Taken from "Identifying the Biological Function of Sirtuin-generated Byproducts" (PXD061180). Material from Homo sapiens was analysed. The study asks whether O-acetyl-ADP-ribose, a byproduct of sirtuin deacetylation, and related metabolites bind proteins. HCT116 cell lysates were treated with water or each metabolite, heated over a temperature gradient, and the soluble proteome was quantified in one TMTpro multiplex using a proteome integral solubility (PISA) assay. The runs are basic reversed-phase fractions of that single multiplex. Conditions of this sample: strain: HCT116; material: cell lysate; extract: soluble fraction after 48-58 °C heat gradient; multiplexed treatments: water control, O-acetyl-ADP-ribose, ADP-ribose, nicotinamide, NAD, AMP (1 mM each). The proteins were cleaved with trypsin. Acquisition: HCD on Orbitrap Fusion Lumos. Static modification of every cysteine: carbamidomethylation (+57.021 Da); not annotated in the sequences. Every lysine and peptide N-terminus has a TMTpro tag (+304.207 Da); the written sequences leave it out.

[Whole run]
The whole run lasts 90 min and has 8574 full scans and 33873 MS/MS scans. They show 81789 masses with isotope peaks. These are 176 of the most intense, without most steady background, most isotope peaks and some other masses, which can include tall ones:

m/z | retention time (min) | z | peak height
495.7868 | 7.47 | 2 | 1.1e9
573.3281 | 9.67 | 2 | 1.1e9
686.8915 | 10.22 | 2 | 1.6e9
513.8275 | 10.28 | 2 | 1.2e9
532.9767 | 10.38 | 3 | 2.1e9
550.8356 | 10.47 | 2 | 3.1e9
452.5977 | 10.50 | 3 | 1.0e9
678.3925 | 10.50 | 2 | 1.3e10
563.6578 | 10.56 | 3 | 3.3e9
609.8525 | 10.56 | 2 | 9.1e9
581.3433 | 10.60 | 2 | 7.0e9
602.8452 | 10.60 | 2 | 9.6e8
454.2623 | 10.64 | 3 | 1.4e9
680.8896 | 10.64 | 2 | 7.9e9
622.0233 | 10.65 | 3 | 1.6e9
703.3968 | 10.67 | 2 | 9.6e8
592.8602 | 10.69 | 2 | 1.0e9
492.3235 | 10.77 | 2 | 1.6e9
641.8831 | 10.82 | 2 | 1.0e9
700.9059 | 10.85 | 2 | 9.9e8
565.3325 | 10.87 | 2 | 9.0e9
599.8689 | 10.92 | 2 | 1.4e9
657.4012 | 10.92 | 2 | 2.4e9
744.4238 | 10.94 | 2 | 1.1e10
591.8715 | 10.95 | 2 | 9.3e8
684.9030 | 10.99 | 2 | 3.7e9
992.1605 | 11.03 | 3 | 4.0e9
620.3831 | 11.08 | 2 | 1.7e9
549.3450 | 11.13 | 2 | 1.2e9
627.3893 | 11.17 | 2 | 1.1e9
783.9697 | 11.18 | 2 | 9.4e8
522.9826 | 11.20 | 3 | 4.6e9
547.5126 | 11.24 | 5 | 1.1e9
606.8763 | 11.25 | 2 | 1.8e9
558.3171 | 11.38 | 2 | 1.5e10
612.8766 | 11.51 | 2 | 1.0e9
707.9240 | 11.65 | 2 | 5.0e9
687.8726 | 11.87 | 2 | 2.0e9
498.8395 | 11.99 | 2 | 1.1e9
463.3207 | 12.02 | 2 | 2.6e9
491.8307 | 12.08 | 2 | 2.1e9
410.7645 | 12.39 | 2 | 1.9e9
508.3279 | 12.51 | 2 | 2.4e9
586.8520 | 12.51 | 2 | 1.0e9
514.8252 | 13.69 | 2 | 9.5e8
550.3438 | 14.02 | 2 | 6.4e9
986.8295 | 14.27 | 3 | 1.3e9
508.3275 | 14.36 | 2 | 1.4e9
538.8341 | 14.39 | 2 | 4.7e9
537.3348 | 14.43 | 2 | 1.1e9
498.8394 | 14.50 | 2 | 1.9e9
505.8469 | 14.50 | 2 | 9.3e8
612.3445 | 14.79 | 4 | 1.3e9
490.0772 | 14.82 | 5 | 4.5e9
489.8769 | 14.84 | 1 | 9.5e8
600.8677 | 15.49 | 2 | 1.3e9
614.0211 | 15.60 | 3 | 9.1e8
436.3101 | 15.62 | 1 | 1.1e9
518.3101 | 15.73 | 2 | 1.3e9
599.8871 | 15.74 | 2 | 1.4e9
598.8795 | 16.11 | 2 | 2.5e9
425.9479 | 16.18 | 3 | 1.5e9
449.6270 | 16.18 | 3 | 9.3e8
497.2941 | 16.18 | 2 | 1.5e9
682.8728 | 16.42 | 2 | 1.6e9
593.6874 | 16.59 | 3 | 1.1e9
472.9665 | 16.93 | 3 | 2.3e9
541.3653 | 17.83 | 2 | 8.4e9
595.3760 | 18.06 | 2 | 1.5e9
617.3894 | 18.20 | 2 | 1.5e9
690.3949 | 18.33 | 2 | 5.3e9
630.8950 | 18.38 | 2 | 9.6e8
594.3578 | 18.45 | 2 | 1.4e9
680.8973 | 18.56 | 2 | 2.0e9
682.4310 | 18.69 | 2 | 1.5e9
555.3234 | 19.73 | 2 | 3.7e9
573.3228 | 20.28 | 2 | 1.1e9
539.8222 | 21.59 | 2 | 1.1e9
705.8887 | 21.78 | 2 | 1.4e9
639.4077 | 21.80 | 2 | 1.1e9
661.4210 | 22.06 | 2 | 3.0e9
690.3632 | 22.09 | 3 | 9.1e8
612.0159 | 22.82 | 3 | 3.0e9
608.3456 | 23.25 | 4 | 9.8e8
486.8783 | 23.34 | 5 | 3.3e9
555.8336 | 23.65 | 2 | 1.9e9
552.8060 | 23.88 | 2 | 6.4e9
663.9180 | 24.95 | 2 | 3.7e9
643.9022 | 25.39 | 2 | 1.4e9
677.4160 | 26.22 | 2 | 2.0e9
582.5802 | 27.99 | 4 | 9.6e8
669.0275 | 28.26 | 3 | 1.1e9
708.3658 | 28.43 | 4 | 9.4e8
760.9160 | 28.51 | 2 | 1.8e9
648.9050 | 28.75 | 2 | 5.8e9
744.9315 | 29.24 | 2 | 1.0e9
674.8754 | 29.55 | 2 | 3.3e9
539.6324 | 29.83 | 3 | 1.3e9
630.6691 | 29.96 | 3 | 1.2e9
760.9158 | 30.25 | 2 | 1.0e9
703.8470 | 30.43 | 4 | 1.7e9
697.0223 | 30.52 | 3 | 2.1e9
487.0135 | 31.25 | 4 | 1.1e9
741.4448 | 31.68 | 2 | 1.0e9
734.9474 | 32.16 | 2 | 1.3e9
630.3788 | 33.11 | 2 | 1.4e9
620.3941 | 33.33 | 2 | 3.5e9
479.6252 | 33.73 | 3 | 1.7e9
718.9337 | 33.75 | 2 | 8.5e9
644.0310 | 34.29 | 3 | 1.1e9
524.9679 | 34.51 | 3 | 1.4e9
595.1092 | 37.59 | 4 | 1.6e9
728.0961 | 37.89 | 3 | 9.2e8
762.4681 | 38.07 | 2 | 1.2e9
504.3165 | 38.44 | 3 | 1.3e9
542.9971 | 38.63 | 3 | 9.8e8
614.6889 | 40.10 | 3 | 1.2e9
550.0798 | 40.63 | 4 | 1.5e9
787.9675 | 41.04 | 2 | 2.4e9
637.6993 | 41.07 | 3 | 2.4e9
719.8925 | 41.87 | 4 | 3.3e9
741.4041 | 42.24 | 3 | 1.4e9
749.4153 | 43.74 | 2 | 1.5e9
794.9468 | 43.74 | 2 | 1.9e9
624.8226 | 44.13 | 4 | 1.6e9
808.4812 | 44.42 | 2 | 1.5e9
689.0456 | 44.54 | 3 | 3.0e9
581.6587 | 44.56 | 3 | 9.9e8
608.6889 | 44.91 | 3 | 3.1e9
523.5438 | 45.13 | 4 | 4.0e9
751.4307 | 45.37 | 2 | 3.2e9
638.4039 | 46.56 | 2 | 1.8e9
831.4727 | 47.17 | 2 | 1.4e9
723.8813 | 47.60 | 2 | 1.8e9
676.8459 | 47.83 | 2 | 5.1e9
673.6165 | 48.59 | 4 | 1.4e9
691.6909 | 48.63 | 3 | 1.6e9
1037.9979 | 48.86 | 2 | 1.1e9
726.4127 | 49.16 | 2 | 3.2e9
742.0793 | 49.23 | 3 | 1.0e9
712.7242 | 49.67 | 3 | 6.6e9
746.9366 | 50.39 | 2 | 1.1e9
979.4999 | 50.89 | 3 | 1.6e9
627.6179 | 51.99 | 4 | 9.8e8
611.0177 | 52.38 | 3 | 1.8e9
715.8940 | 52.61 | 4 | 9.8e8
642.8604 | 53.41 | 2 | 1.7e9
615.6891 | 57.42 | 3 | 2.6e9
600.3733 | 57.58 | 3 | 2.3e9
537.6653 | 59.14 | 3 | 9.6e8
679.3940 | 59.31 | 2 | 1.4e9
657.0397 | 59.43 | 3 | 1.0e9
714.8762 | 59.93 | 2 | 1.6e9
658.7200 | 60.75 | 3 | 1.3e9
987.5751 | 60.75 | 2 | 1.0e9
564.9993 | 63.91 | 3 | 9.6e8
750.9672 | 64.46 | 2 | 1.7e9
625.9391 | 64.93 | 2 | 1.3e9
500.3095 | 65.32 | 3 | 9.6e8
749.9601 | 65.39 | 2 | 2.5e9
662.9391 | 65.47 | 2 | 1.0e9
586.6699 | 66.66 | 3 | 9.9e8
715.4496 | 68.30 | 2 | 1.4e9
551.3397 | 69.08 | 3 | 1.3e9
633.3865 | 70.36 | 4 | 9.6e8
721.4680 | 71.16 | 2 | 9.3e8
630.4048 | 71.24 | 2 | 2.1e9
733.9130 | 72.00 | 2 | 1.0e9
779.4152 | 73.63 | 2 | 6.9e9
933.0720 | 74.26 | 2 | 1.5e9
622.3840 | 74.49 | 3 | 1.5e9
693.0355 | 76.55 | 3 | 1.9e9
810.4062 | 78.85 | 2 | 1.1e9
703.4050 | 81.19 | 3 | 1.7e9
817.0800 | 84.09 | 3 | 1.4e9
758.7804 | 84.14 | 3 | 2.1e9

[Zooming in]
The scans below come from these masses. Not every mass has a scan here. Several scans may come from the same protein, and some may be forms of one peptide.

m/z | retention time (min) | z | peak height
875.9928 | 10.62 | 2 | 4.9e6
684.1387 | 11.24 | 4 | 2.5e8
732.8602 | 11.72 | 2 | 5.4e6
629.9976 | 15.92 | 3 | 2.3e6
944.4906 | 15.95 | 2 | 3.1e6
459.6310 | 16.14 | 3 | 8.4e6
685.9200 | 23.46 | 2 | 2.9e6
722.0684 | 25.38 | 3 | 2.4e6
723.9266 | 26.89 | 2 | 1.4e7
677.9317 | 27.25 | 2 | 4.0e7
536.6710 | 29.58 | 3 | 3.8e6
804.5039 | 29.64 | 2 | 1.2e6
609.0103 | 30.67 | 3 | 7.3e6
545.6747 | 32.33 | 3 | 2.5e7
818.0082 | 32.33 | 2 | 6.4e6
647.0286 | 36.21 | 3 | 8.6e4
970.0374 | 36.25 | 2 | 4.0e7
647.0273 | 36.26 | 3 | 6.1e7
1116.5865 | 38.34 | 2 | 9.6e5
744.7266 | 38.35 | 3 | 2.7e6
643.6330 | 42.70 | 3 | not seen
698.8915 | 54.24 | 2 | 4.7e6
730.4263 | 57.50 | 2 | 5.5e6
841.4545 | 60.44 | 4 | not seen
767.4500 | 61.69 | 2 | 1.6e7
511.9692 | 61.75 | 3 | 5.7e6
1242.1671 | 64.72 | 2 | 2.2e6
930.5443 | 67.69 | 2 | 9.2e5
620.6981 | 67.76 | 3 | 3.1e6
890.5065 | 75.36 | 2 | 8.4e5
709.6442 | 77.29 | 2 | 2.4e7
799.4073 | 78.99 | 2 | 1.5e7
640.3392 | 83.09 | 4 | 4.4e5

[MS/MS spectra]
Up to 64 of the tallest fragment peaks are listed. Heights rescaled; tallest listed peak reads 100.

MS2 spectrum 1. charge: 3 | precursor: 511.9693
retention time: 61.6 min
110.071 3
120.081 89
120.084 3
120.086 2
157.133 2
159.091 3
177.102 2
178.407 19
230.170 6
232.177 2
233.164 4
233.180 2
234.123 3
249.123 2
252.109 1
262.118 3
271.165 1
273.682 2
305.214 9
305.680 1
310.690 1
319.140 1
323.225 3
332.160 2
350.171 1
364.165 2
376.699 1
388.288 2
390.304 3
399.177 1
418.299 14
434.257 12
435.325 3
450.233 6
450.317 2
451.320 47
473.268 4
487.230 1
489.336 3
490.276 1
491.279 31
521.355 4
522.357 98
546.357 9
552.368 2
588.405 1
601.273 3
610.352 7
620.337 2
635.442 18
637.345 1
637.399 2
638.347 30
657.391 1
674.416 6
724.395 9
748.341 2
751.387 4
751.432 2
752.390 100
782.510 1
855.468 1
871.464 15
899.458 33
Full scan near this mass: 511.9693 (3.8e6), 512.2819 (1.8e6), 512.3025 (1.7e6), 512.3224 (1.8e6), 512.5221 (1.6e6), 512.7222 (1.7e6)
Peptide candidates:
- EGFNFLAK [very high]
Protein: Ubiquitin-like modifier-activating enzyme ATG7 (ATG7, O95352)
Identified fragments: 451.320 [y1] | 522.357 [y2] | 635.442 [y3] | 782.510 [y4] | 434.257 [b1] | 491.279 [b2] | 638.347 [b3] | 752.390 [b4] | 899.458 [b5] | 473.268 [b2-18] | 620.337 [b3-18] | 610.352 [a3] | 724.395 [a4] | 871.464 [a5] | 234.123 [internal FN-28] | 262.118 [internal FN] | 319.140 [internal GFN] | 120.081 [immonium F] | 305.214 [intact tag]

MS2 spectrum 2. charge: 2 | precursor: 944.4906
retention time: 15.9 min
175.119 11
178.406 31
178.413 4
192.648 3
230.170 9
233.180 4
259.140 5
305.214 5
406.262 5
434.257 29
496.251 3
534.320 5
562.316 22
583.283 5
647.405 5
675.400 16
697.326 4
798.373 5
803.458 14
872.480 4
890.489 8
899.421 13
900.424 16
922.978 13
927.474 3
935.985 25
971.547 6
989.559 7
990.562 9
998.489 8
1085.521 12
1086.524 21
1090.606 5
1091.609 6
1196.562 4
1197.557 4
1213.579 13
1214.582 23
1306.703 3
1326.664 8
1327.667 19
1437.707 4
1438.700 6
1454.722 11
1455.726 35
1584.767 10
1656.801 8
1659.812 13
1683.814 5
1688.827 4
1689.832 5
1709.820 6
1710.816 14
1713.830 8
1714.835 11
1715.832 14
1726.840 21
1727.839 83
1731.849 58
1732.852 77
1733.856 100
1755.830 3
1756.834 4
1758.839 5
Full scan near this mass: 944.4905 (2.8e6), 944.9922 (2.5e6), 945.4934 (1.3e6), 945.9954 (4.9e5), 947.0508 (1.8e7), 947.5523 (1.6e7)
Peptide candidates:
- EQLQSVTTNSGYTR [very high]
Protein: TP53-binding protein 1 (TP53BP1, Q12888)
Identified fragments: 175.119 [y1] | 496.251 [y4] | 583.283 [y5] | 697.326 [y6] | 798.373 [y7] | 899.421 [y8] | 998.489 [y9] | 1085.521 [y10] | 1213.579 [y11] | 1326.664 [y12] | 1454.722 [y13] | 434.257 [b1] | 562.316 [b2] | 675.400 [b3] | 803.458 [b4] | 890.489 [b5] | 989.559 [b6] | 1090.606 [b7] | 259.140 [y2-17] | 1196.562 [y11-17] | 1437.707 [y13-17] | 872.480 [b5-18] | 971.547 [b6-18] | 406.262 [a1] | 534.320 [a2] | 647.405 [a3] | 305.214 [intact tag] | 1091.609 [b7 M+1] | 1197.557 [y11-17 M+1] | 1438.700 [y13-17 M+1]

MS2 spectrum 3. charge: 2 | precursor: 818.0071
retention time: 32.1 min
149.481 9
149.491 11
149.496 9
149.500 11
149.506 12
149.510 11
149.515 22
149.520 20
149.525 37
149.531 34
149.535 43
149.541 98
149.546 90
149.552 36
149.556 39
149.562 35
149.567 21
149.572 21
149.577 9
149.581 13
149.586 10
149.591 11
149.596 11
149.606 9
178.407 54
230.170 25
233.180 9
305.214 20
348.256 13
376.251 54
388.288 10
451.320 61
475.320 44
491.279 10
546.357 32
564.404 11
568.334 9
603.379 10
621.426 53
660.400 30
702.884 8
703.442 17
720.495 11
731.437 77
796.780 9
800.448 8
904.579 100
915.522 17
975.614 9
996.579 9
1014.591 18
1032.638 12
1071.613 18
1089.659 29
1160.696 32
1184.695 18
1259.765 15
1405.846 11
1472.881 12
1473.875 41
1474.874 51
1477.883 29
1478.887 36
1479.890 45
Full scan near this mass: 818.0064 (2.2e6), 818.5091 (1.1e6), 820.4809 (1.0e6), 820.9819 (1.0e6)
Peptide candidates:
- AVAGGAPSVGIK [very high]
Protein: Proteasome subunit alpha type-2 (PSMA2, P25787)
Identified fragments: 451.320 [y1] | 564.404 [y2] | 621.426 [y3] | 720.495 [y4] | 904.579 [y6] | 975.614 [y7] | 1032.638 [y8] | 1089.659 [y9] | 1160.696 [y10] | 1259.765 [y11] | 376.251 [b1] | 475.320 [b2] | 546.357 [b3] | 603.379 [b4] | 660.400 [b5] | 731.437 [b6] | 915.522 [b8] | 1014.591 [b9] | 1071.613 [b10] | 1184.695 [b11] | 996.579 [b9-18] | 348.256 [a1] | 703.442 [a6] | 305.214 [intact tag]

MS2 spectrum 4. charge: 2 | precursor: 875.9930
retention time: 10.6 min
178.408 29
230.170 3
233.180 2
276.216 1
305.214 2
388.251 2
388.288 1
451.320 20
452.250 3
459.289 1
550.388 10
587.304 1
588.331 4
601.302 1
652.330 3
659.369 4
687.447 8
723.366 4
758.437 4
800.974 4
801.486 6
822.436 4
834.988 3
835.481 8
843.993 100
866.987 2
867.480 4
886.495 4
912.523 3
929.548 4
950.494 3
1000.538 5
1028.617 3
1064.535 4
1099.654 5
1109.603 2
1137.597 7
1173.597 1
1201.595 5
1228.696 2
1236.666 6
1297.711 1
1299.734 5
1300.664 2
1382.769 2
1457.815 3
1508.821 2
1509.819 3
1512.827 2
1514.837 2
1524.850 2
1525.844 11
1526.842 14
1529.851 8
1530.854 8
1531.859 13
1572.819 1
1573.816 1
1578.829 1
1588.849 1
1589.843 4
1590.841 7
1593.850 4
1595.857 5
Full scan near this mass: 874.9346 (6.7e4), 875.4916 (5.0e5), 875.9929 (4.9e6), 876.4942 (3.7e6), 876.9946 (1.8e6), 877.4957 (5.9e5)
Peptide candidates:
- M(+15.99)AEAVQNHVK [very high]
Protein: Thioredoxin reductase 2, mitochondrial (TXNRD2, Q9NNW7)
Identified fragments: 451.320 [y1] | 550.388 [y2] | 687.447 [y3] | 801.486 [y4] | 929.548 [y5] | 1028.617 [y6] | 1099.654 [y7] | 1228.696 [y8] | 1299.734 [y9] | 452.250 [b1] | 652.330 [b3] | 723.366 [b4] | 822.436 [b5] | 950.494 [b6] | 1064.535 [b7] | 1201.595 [b8] | 601.302 [b8^2+] | 1300.664 [b9] | 912.523 [y5-17] | 459.289 [b2-64] | 588.331 [b3-64] | 659.369 [b4-64] | 758.437 [b5-64] | 886.495 [b6-64] | 1000.538 [b7-64] | 1137.597 [b8-64] | 1236.666 [b9-64] | 1173.597 [a8] | 843.993 [p-64^2+] | 866.987 [p-18^2+] | 867.480 [p-17^2+] | 305.214 [intact tag]

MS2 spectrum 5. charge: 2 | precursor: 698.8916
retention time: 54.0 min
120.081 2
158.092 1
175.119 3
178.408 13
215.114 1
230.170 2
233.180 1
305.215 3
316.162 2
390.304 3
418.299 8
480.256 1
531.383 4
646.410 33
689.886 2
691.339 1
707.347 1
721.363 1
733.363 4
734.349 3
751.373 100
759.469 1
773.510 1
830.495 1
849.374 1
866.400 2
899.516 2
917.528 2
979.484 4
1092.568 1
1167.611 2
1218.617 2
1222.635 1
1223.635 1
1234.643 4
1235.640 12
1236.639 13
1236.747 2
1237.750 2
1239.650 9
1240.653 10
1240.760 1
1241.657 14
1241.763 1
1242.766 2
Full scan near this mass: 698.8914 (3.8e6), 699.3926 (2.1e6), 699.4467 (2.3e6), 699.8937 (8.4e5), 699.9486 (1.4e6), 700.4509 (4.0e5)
Peptide candidates:
- LLDPSSFTGR [very high]
Protein: Adenylosuccinate lyase (ADSL, P30566)
Identified fragments: 175.119 [y1] | 480.256 [y4] | 751.373 [y7] | 866.400 [y8] | 979.484 [y9] | 418.299 [b1] | 531.383 [b2] | 646.410 [b3] | 830.495 [b5] | 917.528 [b6] | 158.092 [y1-17] | 215.114 [y2-17] | 316.162 [y3-17] | 733.363 [y7-18] | 734.349 [y7-17] | 849.374 [y8-17] | 899.516 [b6-18] | 390.304 [a1] | 689.886 [p-18^2+] | 120.081 [immonium F] | 305.215 [intact tag]

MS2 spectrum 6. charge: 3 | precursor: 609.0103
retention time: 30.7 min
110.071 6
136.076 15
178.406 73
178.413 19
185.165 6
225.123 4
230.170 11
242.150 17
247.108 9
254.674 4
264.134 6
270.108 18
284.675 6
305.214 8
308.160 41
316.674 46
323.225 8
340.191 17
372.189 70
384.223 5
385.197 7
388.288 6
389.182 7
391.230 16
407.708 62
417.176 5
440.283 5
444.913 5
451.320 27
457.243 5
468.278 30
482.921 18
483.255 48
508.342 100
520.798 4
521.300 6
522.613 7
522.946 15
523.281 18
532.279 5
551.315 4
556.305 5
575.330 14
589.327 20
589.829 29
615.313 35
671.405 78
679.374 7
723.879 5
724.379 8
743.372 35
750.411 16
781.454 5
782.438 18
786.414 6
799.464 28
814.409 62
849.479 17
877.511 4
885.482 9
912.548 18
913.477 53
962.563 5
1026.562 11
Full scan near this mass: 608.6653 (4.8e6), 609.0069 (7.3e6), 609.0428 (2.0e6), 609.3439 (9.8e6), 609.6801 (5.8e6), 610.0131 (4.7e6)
Peptide candidates:
- YM(+15.99)QAVIQYGK [very high]
Protein: Peptidyl-prolyl cis-trans isomerase FKBP5 (FKBP5, Q13451)
Identified fragments: 451.320 [y1] | 508.342 [y2] | 254.674 [y2^2+] | 671.405 [y3] | 799.464 [y4] | 912.548 [y5] | 679.374 [y9^2+] | 468.278 [b1] | 615.313 [b2] | 743.372 [b3] | 814.409 [b4] | 913.477 [b5] | 1026.562 [b6] | 781.454 [y4-18] | 782.438 [y4-17] | 551.315 [b2-64] | 750.411 [b4-64] | 849.479 [b5-64] | 962.563 [b6-64] | 440.283 [a1] | 786.414 [a4] | 885.482 [a5] | 242.150 [internal IQ] | 136.076 [immonium Y] | 305.214 [intact tag]

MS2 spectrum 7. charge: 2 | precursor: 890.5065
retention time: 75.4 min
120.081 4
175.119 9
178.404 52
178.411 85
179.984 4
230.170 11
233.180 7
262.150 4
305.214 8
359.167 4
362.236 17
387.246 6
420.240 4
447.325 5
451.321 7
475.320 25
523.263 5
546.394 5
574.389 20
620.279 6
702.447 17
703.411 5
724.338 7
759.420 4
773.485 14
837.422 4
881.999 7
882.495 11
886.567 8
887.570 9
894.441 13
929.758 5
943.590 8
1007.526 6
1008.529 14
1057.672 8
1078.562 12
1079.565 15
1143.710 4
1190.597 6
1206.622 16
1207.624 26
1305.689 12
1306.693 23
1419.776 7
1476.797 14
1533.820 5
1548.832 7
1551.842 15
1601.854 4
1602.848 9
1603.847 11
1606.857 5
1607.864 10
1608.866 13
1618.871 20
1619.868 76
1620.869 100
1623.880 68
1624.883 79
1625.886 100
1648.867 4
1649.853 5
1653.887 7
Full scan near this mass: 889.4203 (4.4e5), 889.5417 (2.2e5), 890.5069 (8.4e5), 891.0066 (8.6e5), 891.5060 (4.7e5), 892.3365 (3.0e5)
Peptide candidates:
- GLVQALGLSNFNSR [very high]
Protein: Aldo-keto reductase family 1 member A1 (AKR1A1, P14550)
Identified fragments: 175.119 [y1] | 262.150 [y2] | 523.263 [y4] | 724.338 [y6] | 837.422 [y7] | 894.441 [y8] | 1007.526 [y9] | 1078.562 [y10] | 1206.622 [y11] | 1305.689 [y12] | 362.236 [b1] | 475.320 [b2] | 574.389 [b3] | 702.447 [b4] | 773.485 [b5] | 886.567 [b6] | 943.590 [b7] | 1143.710 [b9] | 359.167 [y3-17] | 620.279 [y5-17] | 447.325 [a2] | 546.394 [a3] | 881.999 [p-17^2+] | 120.081 [immonium F] | 305.214 [intact tag] | 882.495 [p-17^2+ M+1] | 887.570 [b6 M+1] | 1079.565 [y10 M+1]

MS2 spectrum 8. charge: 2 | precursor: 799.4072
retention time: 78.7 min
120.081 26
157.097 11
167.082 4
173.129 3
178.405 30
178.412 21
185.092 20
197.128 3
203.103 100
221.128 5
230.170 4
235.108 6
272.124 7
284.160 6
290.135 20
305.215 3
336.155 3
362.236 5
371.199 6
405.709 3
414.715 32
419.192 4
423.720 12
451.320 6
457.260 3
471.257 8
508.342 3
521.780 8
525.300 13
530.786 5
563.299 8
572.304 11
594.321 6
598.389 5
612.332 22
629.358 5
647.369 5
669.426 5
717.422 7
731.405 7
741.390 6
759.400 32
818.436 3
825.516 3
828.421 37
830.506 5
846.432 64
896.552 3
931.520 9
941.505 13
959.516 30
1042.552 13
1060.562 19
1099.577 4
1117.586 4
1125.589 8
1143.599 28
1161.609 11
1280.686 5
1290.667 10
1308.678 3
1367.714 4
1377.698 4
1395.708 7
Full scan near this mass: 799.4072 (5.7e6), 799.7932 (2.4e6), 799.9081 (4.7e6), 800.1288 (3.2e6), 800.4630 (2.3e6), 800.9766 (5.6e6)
Peptide candidates:
- GYSFSLTTFSPS [very high]
Protein: Proteasome subunit alpha type-2 (PSMA2, P25787)
Identified fragments: 203.103 [y2] | 290.135 [y3] | 362.236 [b1] | 525.300 [b2] | 612.332 [b3] | 759.400 [b4] | 846.432 [b5] | 959.516 [b6] | 1060.562 [b7] | 1161.609 [b8] | 1308.678 [b9] | 1395.708 [b10] | 185.092 [y2-18] | 272.124 [y3-18] | 419.192 [y4-18] | 594.321 [b3-18] | 741.390 [b4-18] | 828.421 [b5-18] | 941.505 [b6-18] | 1042.552 [b7-18] | 1143.599 [b8-18] | 1290.667 [b9-18] | 1377.698 [b10-18] | 731.405 [a4] | 818.436 [a5] | 931.520 [a6] | 1280.686 [a9] | 1367.714 [a10] | 235.108 [internal SF] | 336.155 [internal TFS] | 120.081 [immonium F] | 305.215 [intact tag]

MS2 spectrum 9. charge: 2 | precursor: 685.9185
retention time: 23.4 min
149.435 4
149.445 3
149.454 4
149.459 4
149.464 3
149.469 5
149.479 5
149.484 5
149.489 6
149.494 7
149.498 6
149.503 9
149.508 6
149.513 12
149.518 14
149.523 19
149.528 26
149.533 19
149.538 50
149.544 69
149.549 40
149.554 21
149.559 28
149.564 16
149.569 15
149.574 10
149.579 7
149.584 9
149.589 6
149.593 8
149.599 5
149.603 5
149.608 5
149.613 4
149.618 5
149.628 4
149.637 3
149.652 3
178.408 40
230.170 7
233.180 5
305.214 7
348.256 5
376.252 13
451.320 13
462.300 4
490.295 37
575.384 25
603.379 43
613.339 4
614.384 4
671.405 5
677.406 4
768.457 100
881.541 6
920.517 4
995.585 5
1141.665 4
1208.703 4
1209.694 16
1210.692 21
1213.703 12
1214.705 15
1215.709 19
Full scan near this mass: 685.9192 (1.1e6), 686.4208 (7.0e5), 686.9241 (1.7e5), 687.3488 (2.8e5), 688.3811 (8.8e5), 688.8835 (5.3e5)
Peptide candidates:
- ANIPGYK [very high]
Protein: Ubiquitin-like modifier-activating enzyme ATG7 (ATG7, O95352)
Identified fragments: 451.320 [y1] | 614.384 [y2] | 671.405 [y3] | 768.457 [y4] | 881.541 [y5] | 995.585 [y6] | 376.252 [b1] | 490.295 [b2] | 603.379 [b3] | 920.517 [b6] | 348.256 [a1] | 462.300 [a2] | 575.384 [a3] | 677.406 [p-17^2+] | 305.214 [intact tag]

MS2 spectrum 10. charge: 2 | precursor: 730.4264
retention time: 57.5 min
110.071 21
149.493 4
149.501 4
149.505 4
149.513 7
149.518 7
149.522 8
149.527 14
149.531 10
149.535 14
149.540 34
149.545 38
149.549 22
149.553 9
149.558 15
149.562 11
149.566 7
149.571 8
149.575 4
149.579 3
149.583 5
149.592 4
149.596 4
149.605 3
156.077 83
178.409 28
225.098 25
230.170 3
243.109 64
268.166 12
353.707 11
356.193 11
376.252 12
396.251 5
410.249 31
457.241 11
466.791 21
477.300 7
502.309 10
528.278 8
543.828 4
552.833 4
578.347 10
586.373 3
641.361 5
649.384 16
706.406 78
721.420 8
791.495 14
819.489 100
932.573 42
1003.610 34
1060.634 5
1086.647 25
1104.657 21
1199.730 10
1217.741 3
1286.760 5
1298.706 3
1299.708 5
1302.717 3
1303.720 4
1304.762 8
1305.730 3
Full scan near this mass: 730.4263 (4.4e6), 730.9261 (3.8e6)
Peptide candidates:
- ATTAGILATLSH [very high]
Protein: Ceramide transfer protein (CERT1, Q9Y5P4)
Identified fragments: 156.077 [y1] | 243.109 [y2] | 356.193 [y3] | 457.241 [y4] | 528.278 [y5] | 641.361 [y6] | 376.252 [b1] | 477.300 [b2] | 578.347 [b3] | 649.384 [b4] | 706.406 [b5] | 819.489 [b6] | 932.573 [b7] | 1003.610 [b8] | 1104.657 [b9] | 1217.741 [b10] | 225.098 [y2-18] | 1086.647 [b9-18] | 1199.730 [b10-18] | 1286.760 [b11-18] | 791.495 [a6] | 721.420 [p-18^2+] | 110.071 [immonium H]

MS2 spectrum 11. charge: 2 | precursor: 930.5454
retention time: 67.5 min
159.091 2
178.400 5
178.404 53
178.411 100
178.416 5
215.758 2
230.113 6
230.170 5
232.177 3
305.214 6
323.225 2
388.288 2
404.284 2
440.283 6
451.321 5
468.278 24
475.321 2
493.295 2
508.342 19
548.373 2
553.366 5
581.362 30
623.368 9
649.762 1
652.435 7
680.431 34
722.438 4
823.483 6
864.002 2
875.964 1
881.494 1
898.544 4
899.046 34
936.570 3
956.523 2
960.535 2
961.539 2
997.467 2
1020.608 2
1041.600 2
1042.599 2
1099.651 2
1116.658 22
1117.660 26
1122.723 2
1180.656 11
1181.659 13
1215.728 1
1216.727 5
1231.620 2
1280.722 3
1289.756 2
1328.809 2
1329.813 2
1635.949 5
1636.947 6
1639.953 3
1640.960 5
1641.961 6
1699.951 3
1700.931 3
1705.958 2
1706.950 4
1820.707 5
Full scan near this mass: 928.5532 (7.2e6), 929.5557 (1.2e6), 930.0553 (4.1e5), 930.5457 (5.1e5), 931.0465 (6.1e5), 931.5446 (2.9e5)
Peptide candidates:
- YIVPM(+15.99)LTVDGK [very high]
Protein: Aldo-keto reductase family 1 member A1 (AKR1A1, P14550)
Identified fragments: 451.321 [y1] | 508.342 [y2] | 623.368 [y3] | 722.438 [y4] | 823.483 [y5] | 936.570 [y6] | 1180.656 [y8] | 468.278 [b1] | 581.362 [b2] | 680.431 [b3] | 1116.658 [y8-64] | 1215.728 [y9-64] | 1328.809 [y10-64] | 440.283 [a1] | 553.366 [a2] | 652.435 [a3] | 898.544 [p-64^2+] | 305.214 [intact tag] | 1117.660 [y8-64 M+1] | 1181.659 [y8 M+1] | 1329.813 [y10-64 M+1]

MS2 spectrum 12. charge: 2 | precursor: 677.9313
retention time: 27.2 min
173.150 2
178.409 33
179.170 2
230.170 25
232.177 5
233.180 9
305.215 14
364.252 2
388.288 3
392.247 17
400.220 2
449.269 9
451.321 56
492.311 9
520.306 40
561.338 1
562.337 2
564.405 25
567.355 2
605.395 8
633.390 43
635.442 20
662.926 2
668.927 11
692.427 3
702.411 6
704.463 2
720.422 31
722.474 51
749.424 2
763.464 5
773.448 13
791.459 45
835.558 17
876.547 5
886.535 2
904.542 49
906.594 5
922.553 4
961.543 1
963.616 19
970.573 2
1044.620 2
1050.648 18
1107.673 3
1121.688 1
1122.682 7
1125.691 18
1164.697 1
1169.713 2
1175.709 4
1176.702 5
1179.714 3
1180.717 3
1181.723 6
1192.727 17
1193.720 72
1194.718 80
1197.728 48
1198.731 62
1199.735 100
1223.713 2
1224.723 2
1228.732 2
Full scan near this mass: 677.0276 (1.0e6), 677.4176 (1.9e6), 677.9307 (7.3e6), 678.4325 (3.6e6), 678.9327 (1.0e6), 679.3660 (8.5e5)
Peptide candidates:
- SGAISAIK [very high]
Protein: Negative elongation factor E (NELFE, P18615)
Identified fragments: 451.321 [y1] | 564.405 [y2] | 635.442 [y3] | 722.474 [y4] | 835.558 [y5] | 906.594 [y6] | 963.616 [y7] | 392.247 [b1] | 449.269 [b2] | 520.306 [b3] | 633.390 [b4] | 720.422 [b5] | 791.459 [b6] | 904.542 [b7] | 704.463 [y4-18] | 702.411 [b5-18] | 773.448 [b6-18] | 886.535 [b7-18] | 364.252 [a1] | 492.311 [a3] | 605.395 [a4] | 692.427 [a5] | 763.464 [a6] | 876.547 [a7] | 668.927 [p-18^2+] | 305.215 [intact tag]

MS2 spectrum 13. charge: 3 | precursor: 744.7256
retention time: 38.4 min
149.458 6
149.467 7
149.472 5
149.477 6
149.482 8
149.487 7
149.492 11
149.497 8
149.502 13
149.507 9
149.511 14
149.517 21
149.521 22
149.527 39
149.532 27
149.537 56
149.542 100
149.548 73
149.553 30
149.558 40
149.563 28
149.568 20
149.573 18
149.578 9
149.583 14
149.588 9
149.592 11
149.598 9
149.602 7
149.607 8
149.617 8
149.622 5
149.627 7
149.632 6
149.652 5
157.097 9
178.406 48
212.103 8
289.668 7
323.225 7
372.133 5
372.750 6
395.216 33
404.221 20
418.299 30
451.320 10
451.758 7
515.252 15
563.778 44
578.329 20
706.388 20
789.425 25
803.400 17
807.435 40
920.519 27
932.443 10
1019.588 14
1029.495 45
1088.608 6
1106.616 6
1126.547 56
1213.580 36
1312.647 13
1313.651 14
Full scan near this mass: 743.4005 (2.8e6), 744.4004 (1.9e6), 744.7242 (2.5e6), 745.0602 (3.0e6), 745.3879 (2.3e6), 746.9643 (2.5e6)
Peptide candidates:
- ICQTLVSPPEGNQEISR [very high]
Protein: Ceramide transfer protein (CERT1, Q9Y5P4)
Identified fragments: 803.400 [y7] | 932.443 [y8] | 1029.495 [y9] | 515.252 [y9^2+] | 1126.547 [y10] | 563.778 [y10^2+] | 1213.580 [y11] | 1312.647 [y12] | 418.299 [b1] | 578.329 [b2] | 706.388 [b3] | 807.435 [b4] | 920.519 [b5] | 1019.588 [b6] | 1106.616 [b7] | 789.425 [b4-18] | 1088.608 [b7-18] | 1313.651 [y12 M+1]

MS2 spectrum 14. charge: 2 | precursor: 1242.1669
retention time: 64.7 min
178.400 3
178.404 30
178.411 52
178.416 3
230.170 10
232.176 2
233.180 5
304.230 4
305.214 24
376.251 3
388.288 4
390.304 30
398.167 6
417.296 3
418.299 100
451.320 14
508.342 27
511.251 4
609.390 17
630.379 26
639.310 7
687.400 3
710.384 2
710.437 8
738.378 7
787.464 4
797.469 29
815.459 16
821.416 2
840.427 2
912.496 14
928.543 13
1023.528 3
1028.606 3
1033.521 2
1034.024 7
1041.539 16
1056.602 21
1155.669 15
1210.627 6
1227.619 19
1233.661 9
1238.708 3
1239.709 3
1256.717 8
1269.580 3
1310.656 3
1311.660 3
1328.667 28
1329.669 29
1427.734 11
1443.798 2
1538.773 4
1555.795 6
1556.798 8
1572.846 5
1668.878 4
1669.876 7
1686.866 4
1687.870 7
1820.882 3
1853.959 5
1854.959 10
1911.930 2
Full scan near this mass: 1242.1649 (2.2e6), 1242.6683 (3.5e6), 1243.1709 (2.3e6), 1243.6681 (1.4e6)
Peptide candidates:
- LPDGQLQVTWEDSTTGK [very high]
Protein: Thioredoxin reductase 2, mitochondrial (TXNRD2, Q9NNW7)
Identified fragments: 451.320 [y1] | 508.342 [y2] | 609.390 [y3] | 710.437 [y4] | 797.469 [y5] | 912.496 [y6] | 1041.539 [y7] | 1227.619 [y8] | 1328.667 [y9] | 1427.734 [y10] | 1555.795 [y11] | 1668.878 [y12] | 1853.959 [y14] | 1033.521 [y16^2+] | 418.299 [b1] | 630.379 [b3] | 687.400 [b4] | 815.459 [b5] | 928.543 [b6] | 1056.602 [b7] | 1155.669 [b8] | 1256.717 [b9] | 1686.866 [b12] | 1023.528 [y7-18] | 1310.656 [y9-18] | 1538.773 [y11-17] | 1238.708 [b9-18] | 390.304 [a1] | 787.464 [a5] | 1028.606 [a7] | 1233.661 [p-17^2+] | 398.167 [internal PDGQ] | 511.251 [internal PDGQL] | 639.310 [internal PDGQLQ] | 305.214 [intact tag] | 1239.709 [b9-18 M+1] | 1311.660 [y9-18 M+1] | 1329.669 [y9 M+1] | 1556.798 [y11 M+1] | 1669.876 [y12 M+1] | 1687.870 [b12 M+1] | 1854.959 [y14 M+1]

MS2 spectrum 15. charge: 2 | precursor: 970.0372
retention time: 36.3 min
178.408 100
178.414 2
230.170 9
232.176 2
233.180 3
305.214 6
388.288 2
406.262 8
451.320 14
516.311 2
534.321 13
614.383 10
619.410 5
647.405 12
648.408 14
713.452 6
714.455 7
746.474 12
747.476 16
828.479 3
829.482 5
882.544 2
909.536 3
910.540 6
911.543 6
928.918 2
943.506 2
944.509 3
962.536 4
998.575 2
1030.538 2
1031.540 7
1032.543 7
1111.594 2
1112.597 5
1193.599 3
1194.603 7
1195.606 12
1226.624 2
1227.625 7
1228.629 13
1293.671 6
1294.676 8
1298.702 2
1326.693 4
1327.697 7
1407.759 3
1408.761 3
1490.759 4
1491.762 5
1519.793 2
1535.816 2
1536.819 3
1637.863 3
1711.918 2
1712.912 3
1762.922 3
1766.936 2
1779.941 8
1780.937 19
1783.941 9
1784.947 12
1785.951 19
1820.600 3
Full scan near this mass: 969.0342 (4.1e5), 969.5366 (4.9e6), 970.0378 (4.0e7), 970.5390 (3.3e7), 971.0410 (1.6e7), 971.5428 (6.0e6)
Peptide candidates:
- TQIVYSDDVYK [very high]
Protein: Negative elongation factor E (NELFE, P18615)
Identified fragments: 451.320 [y1] | 614.383 [y2] | 713.452 [y3] | 828.479 [y4] | 943.506 [y5] | 1030.538 [y6] | 1193.599 [y7] | 406.262 [b1] | 534.321 [b2] | 647.405 [b3] | 746.474 [b4] | 909.536 [b5] | 1111.594 [b7] | 1226.624 [b8] | 516.311 [b2-18] | 619.410 [a3] | 305.214 [intact tag]

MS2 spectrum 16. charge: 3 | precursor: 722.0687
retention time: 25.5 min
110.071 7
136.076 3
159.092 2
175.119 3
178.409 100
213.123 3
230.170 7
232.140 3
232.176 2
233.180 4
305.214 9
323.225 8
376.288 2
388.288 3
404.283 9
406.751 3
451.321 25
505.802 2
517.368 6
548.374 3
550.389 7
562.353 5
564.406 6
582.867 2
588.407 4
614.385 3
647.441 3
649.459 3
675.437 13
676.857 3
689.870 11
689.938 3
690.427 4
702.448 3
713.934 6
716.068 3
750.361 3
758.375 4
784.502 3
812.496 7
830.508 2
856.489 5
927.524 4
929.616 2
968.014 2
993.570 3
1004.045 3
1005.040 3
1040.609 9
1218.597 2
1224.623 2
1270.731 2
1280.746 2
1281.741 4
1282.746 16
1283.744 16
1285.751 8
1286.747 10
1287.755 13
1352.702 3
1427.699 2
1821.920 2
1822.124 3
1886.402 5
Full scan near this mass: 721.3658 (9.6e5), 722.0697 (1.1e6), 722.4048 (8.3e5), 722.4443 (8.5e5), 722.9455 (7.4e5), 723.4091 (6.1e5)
Peptide candidates:
- TVGIHPTCSEEVVK [very high]
Protein: Thioredoxin reductase 2, mitochondrial (TXNRD2, Q9NNW7)
Identified fragments: 451.321 [y1] | 550.389 [y2] | 649.459 [y3] | 1352.702 [y9] | 676.857 [y9^2+] | 562.353 [b3] | 675.437 [b4] | 812.496 [b5] | 406.751 [b5^2+] | 505.802 [b7^2+] | 758.375 [b11^2+] | 647.441 [a4] | 784.502 [a5] | 716.068 [p-18^3+] | 110.071 [immonium H] | 305.214 [intact tag]

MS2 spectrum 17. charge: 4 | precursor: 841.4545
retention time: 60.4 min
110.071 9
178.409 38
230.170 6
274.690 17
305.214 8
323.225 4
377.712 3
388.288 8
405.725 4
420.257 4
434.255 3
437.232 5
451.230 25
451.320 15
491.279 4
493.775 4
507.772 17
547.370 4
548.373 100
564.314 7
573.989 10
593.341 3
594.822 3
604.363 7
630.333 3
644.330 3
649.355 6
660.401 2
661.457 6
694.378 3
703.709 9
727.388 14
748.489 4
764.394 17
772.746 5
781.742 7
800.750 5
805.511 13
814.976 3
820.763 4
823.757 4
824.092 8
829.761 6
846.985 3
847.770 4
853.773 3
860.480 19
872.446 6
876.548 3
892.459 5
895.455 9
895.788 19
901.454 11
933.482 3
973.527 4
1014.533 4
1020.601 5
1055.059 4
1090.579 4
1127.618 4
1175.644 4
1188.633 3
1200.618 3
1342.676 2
Peptide candidates:
- GEICHLLCKPEYAYGSAGSLPK [very high]
Protein: Peptidyl-prolyl cis-trans isomerase FKBP5 (FKBP5, Q13451)
Identified fragments: 451.320 [y1] | 548.373 [y2] | 274.690 [y2^2+] | 661.457 [y3] | 748.489 [y4] | 805.511 [y5] | 876.548 [y6] | 1020.601 [y8] | 491.279 [b2] | 604.363 [b3] | 764.394 [b4] | 901.454 [b5] | 451.230 [b5^2+] | 1014.533 [b6] | 507.772 [b6^2+] | 1127.618 [b7] | 564.314 [b7^2+] | 644.330 [b8^2+] | 860.480 [b9^2+] | 573.989 [b9^3+] | 973.527 [b11^2+] | 649.355 [b11^3+] | 1055.059 [b12^2+] | 703.709 [b12^3+] | 1090.579 [b13^2+] | 727.388 [b13^3+] | 781.742 [b14^3+] | 1200.618 [b15^2+] | 800.750 [b15^3+] | 829.761 [b16^3+] | 872.446 [b18^3+] | 1342.676 [b19-18^2+] | 593.341 [internal CK] | 110.071 [immonium H] | 305.214 [intact tag]

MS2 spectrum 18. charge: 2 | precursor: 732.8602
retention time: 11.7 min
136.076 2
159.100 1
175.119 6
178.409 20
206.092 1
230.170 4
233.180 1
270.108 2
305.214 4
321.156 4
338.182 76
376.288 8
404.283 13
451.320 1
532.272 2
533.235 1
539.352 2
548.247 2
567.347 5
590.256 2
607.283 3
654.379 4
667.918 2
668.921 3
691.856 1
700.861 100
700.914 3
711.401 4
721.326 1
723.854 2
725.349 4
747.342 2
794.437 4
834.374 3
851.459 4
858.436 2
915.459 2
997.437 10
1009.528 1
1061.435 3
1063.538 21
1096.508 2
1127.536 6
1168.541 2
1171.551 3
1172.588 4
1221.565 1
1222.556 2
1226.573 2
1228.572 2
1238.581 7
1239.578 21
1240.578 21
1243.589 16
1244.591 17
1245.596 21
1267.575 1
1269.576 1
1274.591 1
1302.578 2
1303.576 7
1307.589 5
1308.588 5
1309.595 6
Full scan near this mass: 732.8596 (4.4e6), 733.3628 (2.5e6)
Peptide candidates:
- VYSGM(+15.99)GPDYR [very high]
Protein: Proteasome subunit alpha type-2 (PSMA2, P25787)
Identified fragments: 175.119 [y1] | 338.182 [y2] | 607.283 [y5] | 1061.435 [y9] | 404.283 [b1] | 567.347 [b2] | 654.379 [b3] | 711.401 [b4] | 858.436 [b5] | 915.459 [b6] | 1127.536 [b8] | 321.156 [y2-17] | 533.235 [y4-17] | 590.256 [y5-17] | 747.342 [y7-64] | 834.374 [y8-64] | 997.437 [y9-64] | 794.437 [b5-64] | 851.459 [b6-64] | 1063.538 [b8-64] | 376.288 [a1] | 539.352 [a2] | 700.861 [p-64^2+] | 723.854 [p-18^2+] | 270.108 [internal GPD] | 136.076 [immonium Y] | 305.214 [intact tag]

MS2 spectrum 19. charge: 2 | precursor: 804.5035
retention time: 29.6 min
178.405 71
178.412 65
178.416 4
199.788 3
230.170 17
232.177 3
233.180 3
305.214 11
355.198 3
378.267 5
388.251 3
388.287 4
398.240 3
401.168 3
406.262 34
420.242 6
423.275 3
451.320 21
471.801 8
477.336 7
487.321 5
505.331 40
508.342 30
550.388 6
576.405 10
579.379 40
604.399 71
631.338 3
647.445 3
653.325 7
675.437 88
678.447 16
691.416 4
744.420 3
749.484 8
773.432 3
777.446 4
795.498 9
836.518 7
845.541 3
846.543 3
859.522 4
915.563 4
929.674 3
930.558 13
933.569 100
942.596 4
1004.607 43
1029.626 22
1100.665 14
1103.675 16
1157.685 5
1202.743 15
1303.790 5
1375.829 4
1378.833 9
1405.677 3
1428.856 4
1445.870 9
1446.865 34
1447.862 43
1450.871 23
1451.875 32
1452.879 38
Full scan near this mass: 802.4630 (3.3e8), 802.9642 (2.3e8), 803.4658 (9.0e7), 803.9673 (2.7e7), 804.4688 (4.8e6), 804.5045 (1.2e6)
Peptide candidates:
- TVVAPSAVAGK [very high]
Protein: NADH dehydrogenase [ubiquinone] 1 beta subcomplex subunit 11, mitochondrial (NDUFB11, Q9NX14)
Identified fragments: 451.320 [y1] | 508.342 [y2] | 579.379 [y3] | 678.447 [y4] | 749.484 [y5] | 836.518 [y6] | 933.569 [y7] | 1004.607 [y8] | 1103.675 [y9] | 1202.743 [y10] | 406.262 [b1] | 505.331 [b2] | 604.399 [b3] | 675.437 [b4] | 859.522 [b6] | 930.558 [b7] | 1029.626 [b8] | 1100.665 [b9] | 1157.685 [b10] | 915.563 [y7-18] | 487.321 [b2-18] | 378.267 [a1] | 477.336 [a2] | 576.405 [a3] | 647.445 [a4] | 795.498 [p-18^2+] | 355.198 [internal VAPS] | 305.214 [intact tag]

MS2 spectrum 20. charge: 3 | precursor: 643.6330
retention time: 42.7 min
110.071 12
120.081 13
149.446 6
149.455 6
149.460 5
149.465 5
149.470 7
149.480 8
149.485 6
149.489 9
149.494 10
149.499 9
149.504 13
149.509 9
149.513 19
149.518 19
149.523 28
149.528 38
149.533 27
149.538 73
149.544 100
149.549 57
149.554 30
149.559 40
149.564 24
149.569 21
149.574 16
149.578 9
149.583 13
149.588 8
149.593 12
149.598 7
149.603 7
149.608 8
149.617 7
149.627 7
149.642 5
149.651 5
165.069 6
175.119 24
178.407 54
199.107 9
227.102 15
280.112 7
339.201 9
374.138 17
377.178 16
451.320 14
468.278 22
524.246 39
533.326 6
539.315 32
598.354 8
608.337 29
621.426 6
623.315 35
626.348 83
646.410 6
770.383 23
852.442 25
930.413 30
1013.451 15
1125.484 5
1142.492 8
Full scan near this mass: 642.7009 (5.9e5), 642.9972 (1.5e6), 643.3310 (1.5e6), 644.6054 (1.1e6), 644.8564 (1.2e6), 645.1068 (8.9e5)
Peptide candidates:
- YASPEM(+15.99)CFVFSDR [very high]
Protein: Adenylosuccinate lyase (ADSL, P30566)
Identified fragments: 175.119 [y1] | 377.178 [y3] | 524.246 [y4] | 623.315 [y5] | 770.383 [y6] | 930.413 [y7] | 468.278 [b1] | 539.315 [b2] | 626.348 [b3] | 852.442 [b5] | 1013.451 [y8-64] | 1142.492 [y9-64] | 608.337 [b3-18] | 598.354 [a3] | 374.138 [internal PEM(+15.99)] | 120.081 [immonium F]

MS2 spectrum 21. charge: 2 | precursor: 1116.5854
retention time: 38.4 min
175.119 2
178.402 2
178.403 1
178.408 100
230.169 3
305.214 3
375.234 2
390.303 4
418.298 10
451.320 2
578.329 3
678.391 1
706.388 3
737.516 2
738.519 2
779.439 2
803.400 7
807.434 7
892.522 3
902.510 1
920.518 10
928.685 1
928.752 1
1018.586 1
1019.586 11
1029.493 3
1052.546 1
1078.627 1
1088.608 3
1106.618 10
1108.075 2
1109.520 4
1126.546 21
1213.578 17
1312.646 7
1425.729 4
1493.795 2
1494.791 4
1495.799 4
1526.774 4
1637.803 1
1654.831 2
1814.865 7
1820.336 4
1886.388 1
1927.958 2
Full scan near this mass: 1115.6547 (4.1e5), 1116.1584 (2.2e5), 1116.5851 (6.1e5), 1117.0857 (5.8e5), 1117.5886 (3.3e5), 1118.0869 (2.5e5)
Same neutral mass as scan 13, at another charge and at about the same time. Shared peaks include that scan's b5, b6, b7, y7, y9, y10, y11 and y12.
Peptide candidates:
- ICQTLVSPPEGNQEISR [very high]
Protein: Ceramide transfer protein (CERT1, Q9Y5P4)
Identified fragments: 175.119 [y1] | 375.234 [y3] | 803.400 [y7] | 1029.493 [y9] | 1126.546 [y10] | 1213.578 [y11] | 1312.646 [y12] | 1425.729 [y13] | 1526.774 [y14] | 1654.831 [y15] | 1814.865 [y16] | 418.298 [b1] | 578.329 [b2] | 706.388 [b3] | 807.434 [b4] | 920.518 [b5] | 1019.586 [b6] | 1106.618 [b7] | 1109.520 [y10-17] | 1637.803 [y15-17] | 902.510 [b5-18] | 1088.608 [b7-18] | 390.303 [a1] | 678.391 [a3] | 779.439 [a4] | 892.522 [a5] | 1078.627 [a7] | 1108.075 [p-17^2+] | 305.214 [intact tag]

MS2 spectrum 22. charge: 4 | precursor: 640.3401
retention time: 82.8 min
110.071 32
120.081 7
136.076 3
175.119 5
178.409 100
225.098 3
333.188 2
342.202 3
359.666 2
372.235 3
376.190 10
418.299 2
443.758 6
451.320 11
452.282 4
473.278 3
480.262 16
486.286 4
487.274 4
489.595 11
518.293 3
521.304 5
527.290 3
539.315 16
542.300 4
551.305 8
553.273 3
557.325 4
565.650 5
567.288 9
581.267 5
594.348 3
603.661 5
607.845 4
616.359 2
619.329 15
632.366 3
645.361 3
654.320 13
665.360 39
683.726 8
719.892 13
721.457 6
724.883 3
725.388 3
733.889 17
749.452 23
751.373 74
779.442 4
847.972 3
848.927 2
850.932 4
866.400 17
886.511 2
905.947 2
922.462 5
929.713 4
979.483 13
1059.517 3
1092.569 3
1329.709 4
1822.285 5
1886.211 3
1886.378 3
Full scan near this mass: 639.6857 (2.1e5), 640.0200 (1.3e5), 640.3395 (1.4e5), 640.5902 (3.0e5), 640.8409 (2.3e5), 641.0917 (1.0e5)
Relative to scan 5, the neutral mass is about 1161.56 Da heavier. The peaks in common include scan 5's y1, y7, y8 and y9.
Peptide candidates:
- FSPIHSQLDHLLDPSSFTGR [very high]
Protein: Adenylosuccinate lyase (ADSL, P30566)
Identified fragments: 175.119 [y1] | 333.188 [y3] | 567.288 [y5] | 654.320 [y6] | 751.373 [y7] | 376.190 [y7^2+] | 866.400 [y8] | 979.483 [y9] | 1092.569 [y10] | 452.282 [b1] | 539.315 [b2] | 749.452 [b4] | 886.511 [b5] | 443.758 [b5^2+] | 487.274 [b6^2+] | 551.305 [b7^2+] | 607.845 [b8^2+] | 1329.709 [b9] | 665.360 [b9^2+] | 733.889 [b10^2+] | 489.595 [b10^3+] | 527.290 [b11^3+] | 521.304 [b2-18] | 542.300 [b7-18^2+] | 724.883 [b10-18^2+] | 721.457 [a4] | 225.098 [internal HS] | 342.202 [internal LLD] | 110.071 [immonium H] | 120.081 [immonium F] | 725.388 [b10-18^2+ M+1]

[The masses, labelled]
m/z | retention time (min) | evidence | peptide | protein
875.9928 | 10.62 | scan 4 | M(+15.99)AEAVQNHVK | TXNRD2
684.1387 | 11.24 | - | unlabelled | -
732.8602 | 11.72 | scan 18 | VYSGM(+15.99)GPDYR | PSMA2
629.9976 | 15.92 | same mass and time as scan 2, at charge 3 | EQLQSVTTNSGYTR | TP53BP1
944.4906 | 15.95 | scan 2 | EQLQSVTTNSGYTR | TP53BP1
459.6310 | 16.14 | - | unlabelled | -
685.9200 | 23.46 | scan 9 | ANIPGYK | ATG7
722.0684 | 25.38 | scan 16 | TVGIHPTCSEEVVK | TXNRD2
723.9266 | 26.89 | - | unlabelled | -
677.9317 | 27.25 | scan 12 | SGAISAIK | NELFE
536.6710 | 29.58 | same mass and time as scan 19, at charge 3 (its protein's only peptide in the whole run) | TVVAPSAVAGK | NDUFB11 (rests on one peptide)
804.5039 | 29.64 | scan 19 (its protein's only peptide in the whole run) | TVVAPSAVAGK | NDUFB11 (rests on one peptide)
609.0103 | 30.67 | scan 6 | YM(+15.99)QAVIQYGK | FKBP5
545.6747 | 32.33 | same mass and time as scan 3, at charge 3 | AVAGGAPSVGIK | PSMA2
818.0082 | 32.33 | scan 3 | AVAGGAPSVGIK | PSMA2
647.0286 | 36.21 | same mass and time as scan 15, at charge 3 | TQIVYSDDVYK | NELFE
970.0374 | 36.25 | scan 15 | TQIVYSDDVYK | NELFE
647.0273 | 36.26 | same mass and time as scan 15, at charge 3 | TQIVYSDDVYK | NELFE
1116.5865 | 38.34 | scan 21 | ICQTLVSPPEGNQEISR | CERT1
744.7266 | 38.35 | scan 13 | ICQTLVSPPEGNQEISR | CERT1
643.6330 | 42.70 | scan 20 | YASPEM(+15.99)CFVFSDR | ADSL
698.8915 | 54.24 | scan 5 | LLDPSSFTGR | ADSL
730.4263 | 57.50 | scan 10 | ATTAGILATLSH | CERT1
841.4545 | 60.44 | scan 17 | GEICHLLCKPEYAYGSAGSLPK | FKBP5
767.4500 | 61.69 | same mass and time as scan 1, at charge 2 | EGFNFLAK | ATG7
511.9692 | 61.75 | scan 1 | EGFNFLAK | ATG7
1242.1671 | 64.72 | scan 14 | LPDGQLQVTWEDSTTGK | TXNRD2
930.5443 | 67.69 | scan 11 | YIVPM(+15.99)LTVDGK | AKR1A1
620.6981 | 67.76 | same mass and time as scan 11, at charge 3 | YIVPM(+15.99)LTVDGK | AKR1A1
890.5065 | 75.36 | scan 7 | GLVQALGLSNFNSR | AKR1A1
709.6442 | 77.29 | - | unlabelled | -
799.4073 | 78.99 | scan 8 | GYSFSLTTFSPS | PSMA2
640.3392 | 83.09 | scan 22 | FSPIHSQLDHLLDPSSFTGR | ADSL

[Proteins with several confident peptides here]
- Scans 1 and 9: 2 peptides of Ubiquitin-like modifier-activating enzyme ATG7 (ATG7, O95352). These scans cover residues 541-547 and 660-667 of its 703 residues.
- Scans 3, 8 and 18: 3 peptides of Proteasome subunit alpha type-2 (PSMA2, P25787). These scans cover residues 5-16, 28-39 and 75-84 of its 234 residues.
- Scans 4, 14 and 16: 3 peptides of Thioredoxin reductase 2, mitochondrial (TXNRD2, Q9NNW7). These scans cover residues 128-137, 287-303 and 493-506 of its 524 residues.
- Scans 5, 20 and 22: 3 peptides of Adenylosuccinate lyase (ADSL, P30566). These scans cover residues 21-33 and 433-452 of its 484 residues.
- Scans 6 and 17: 2 peptides of Peptidyl-prolyl cis-trans isomerase FKBP5 (FKBP5, Q13451). These scans cover residues 100-121 and 284-293 of its 457 residues.
- Scans 7 and 11: 2 peptides of Aldo-keto reductase family 1 member A1 (AKR1A1, P14550). These scans cover residues 154-167 and 298-308 of its 325 residues.
- Scans 10, 13 and 21: 2 peptides of Ceramide transfer protein (CERT1, Q9Y5P4). These scans cover residues 250-261 and 554-570 of its 624 residues.
- Scans 12 and 15: 2 peptides of Negative elongation factor E (NELFE, P18615). These scans cover residues 71-78 and 363-373 of its 380 residues.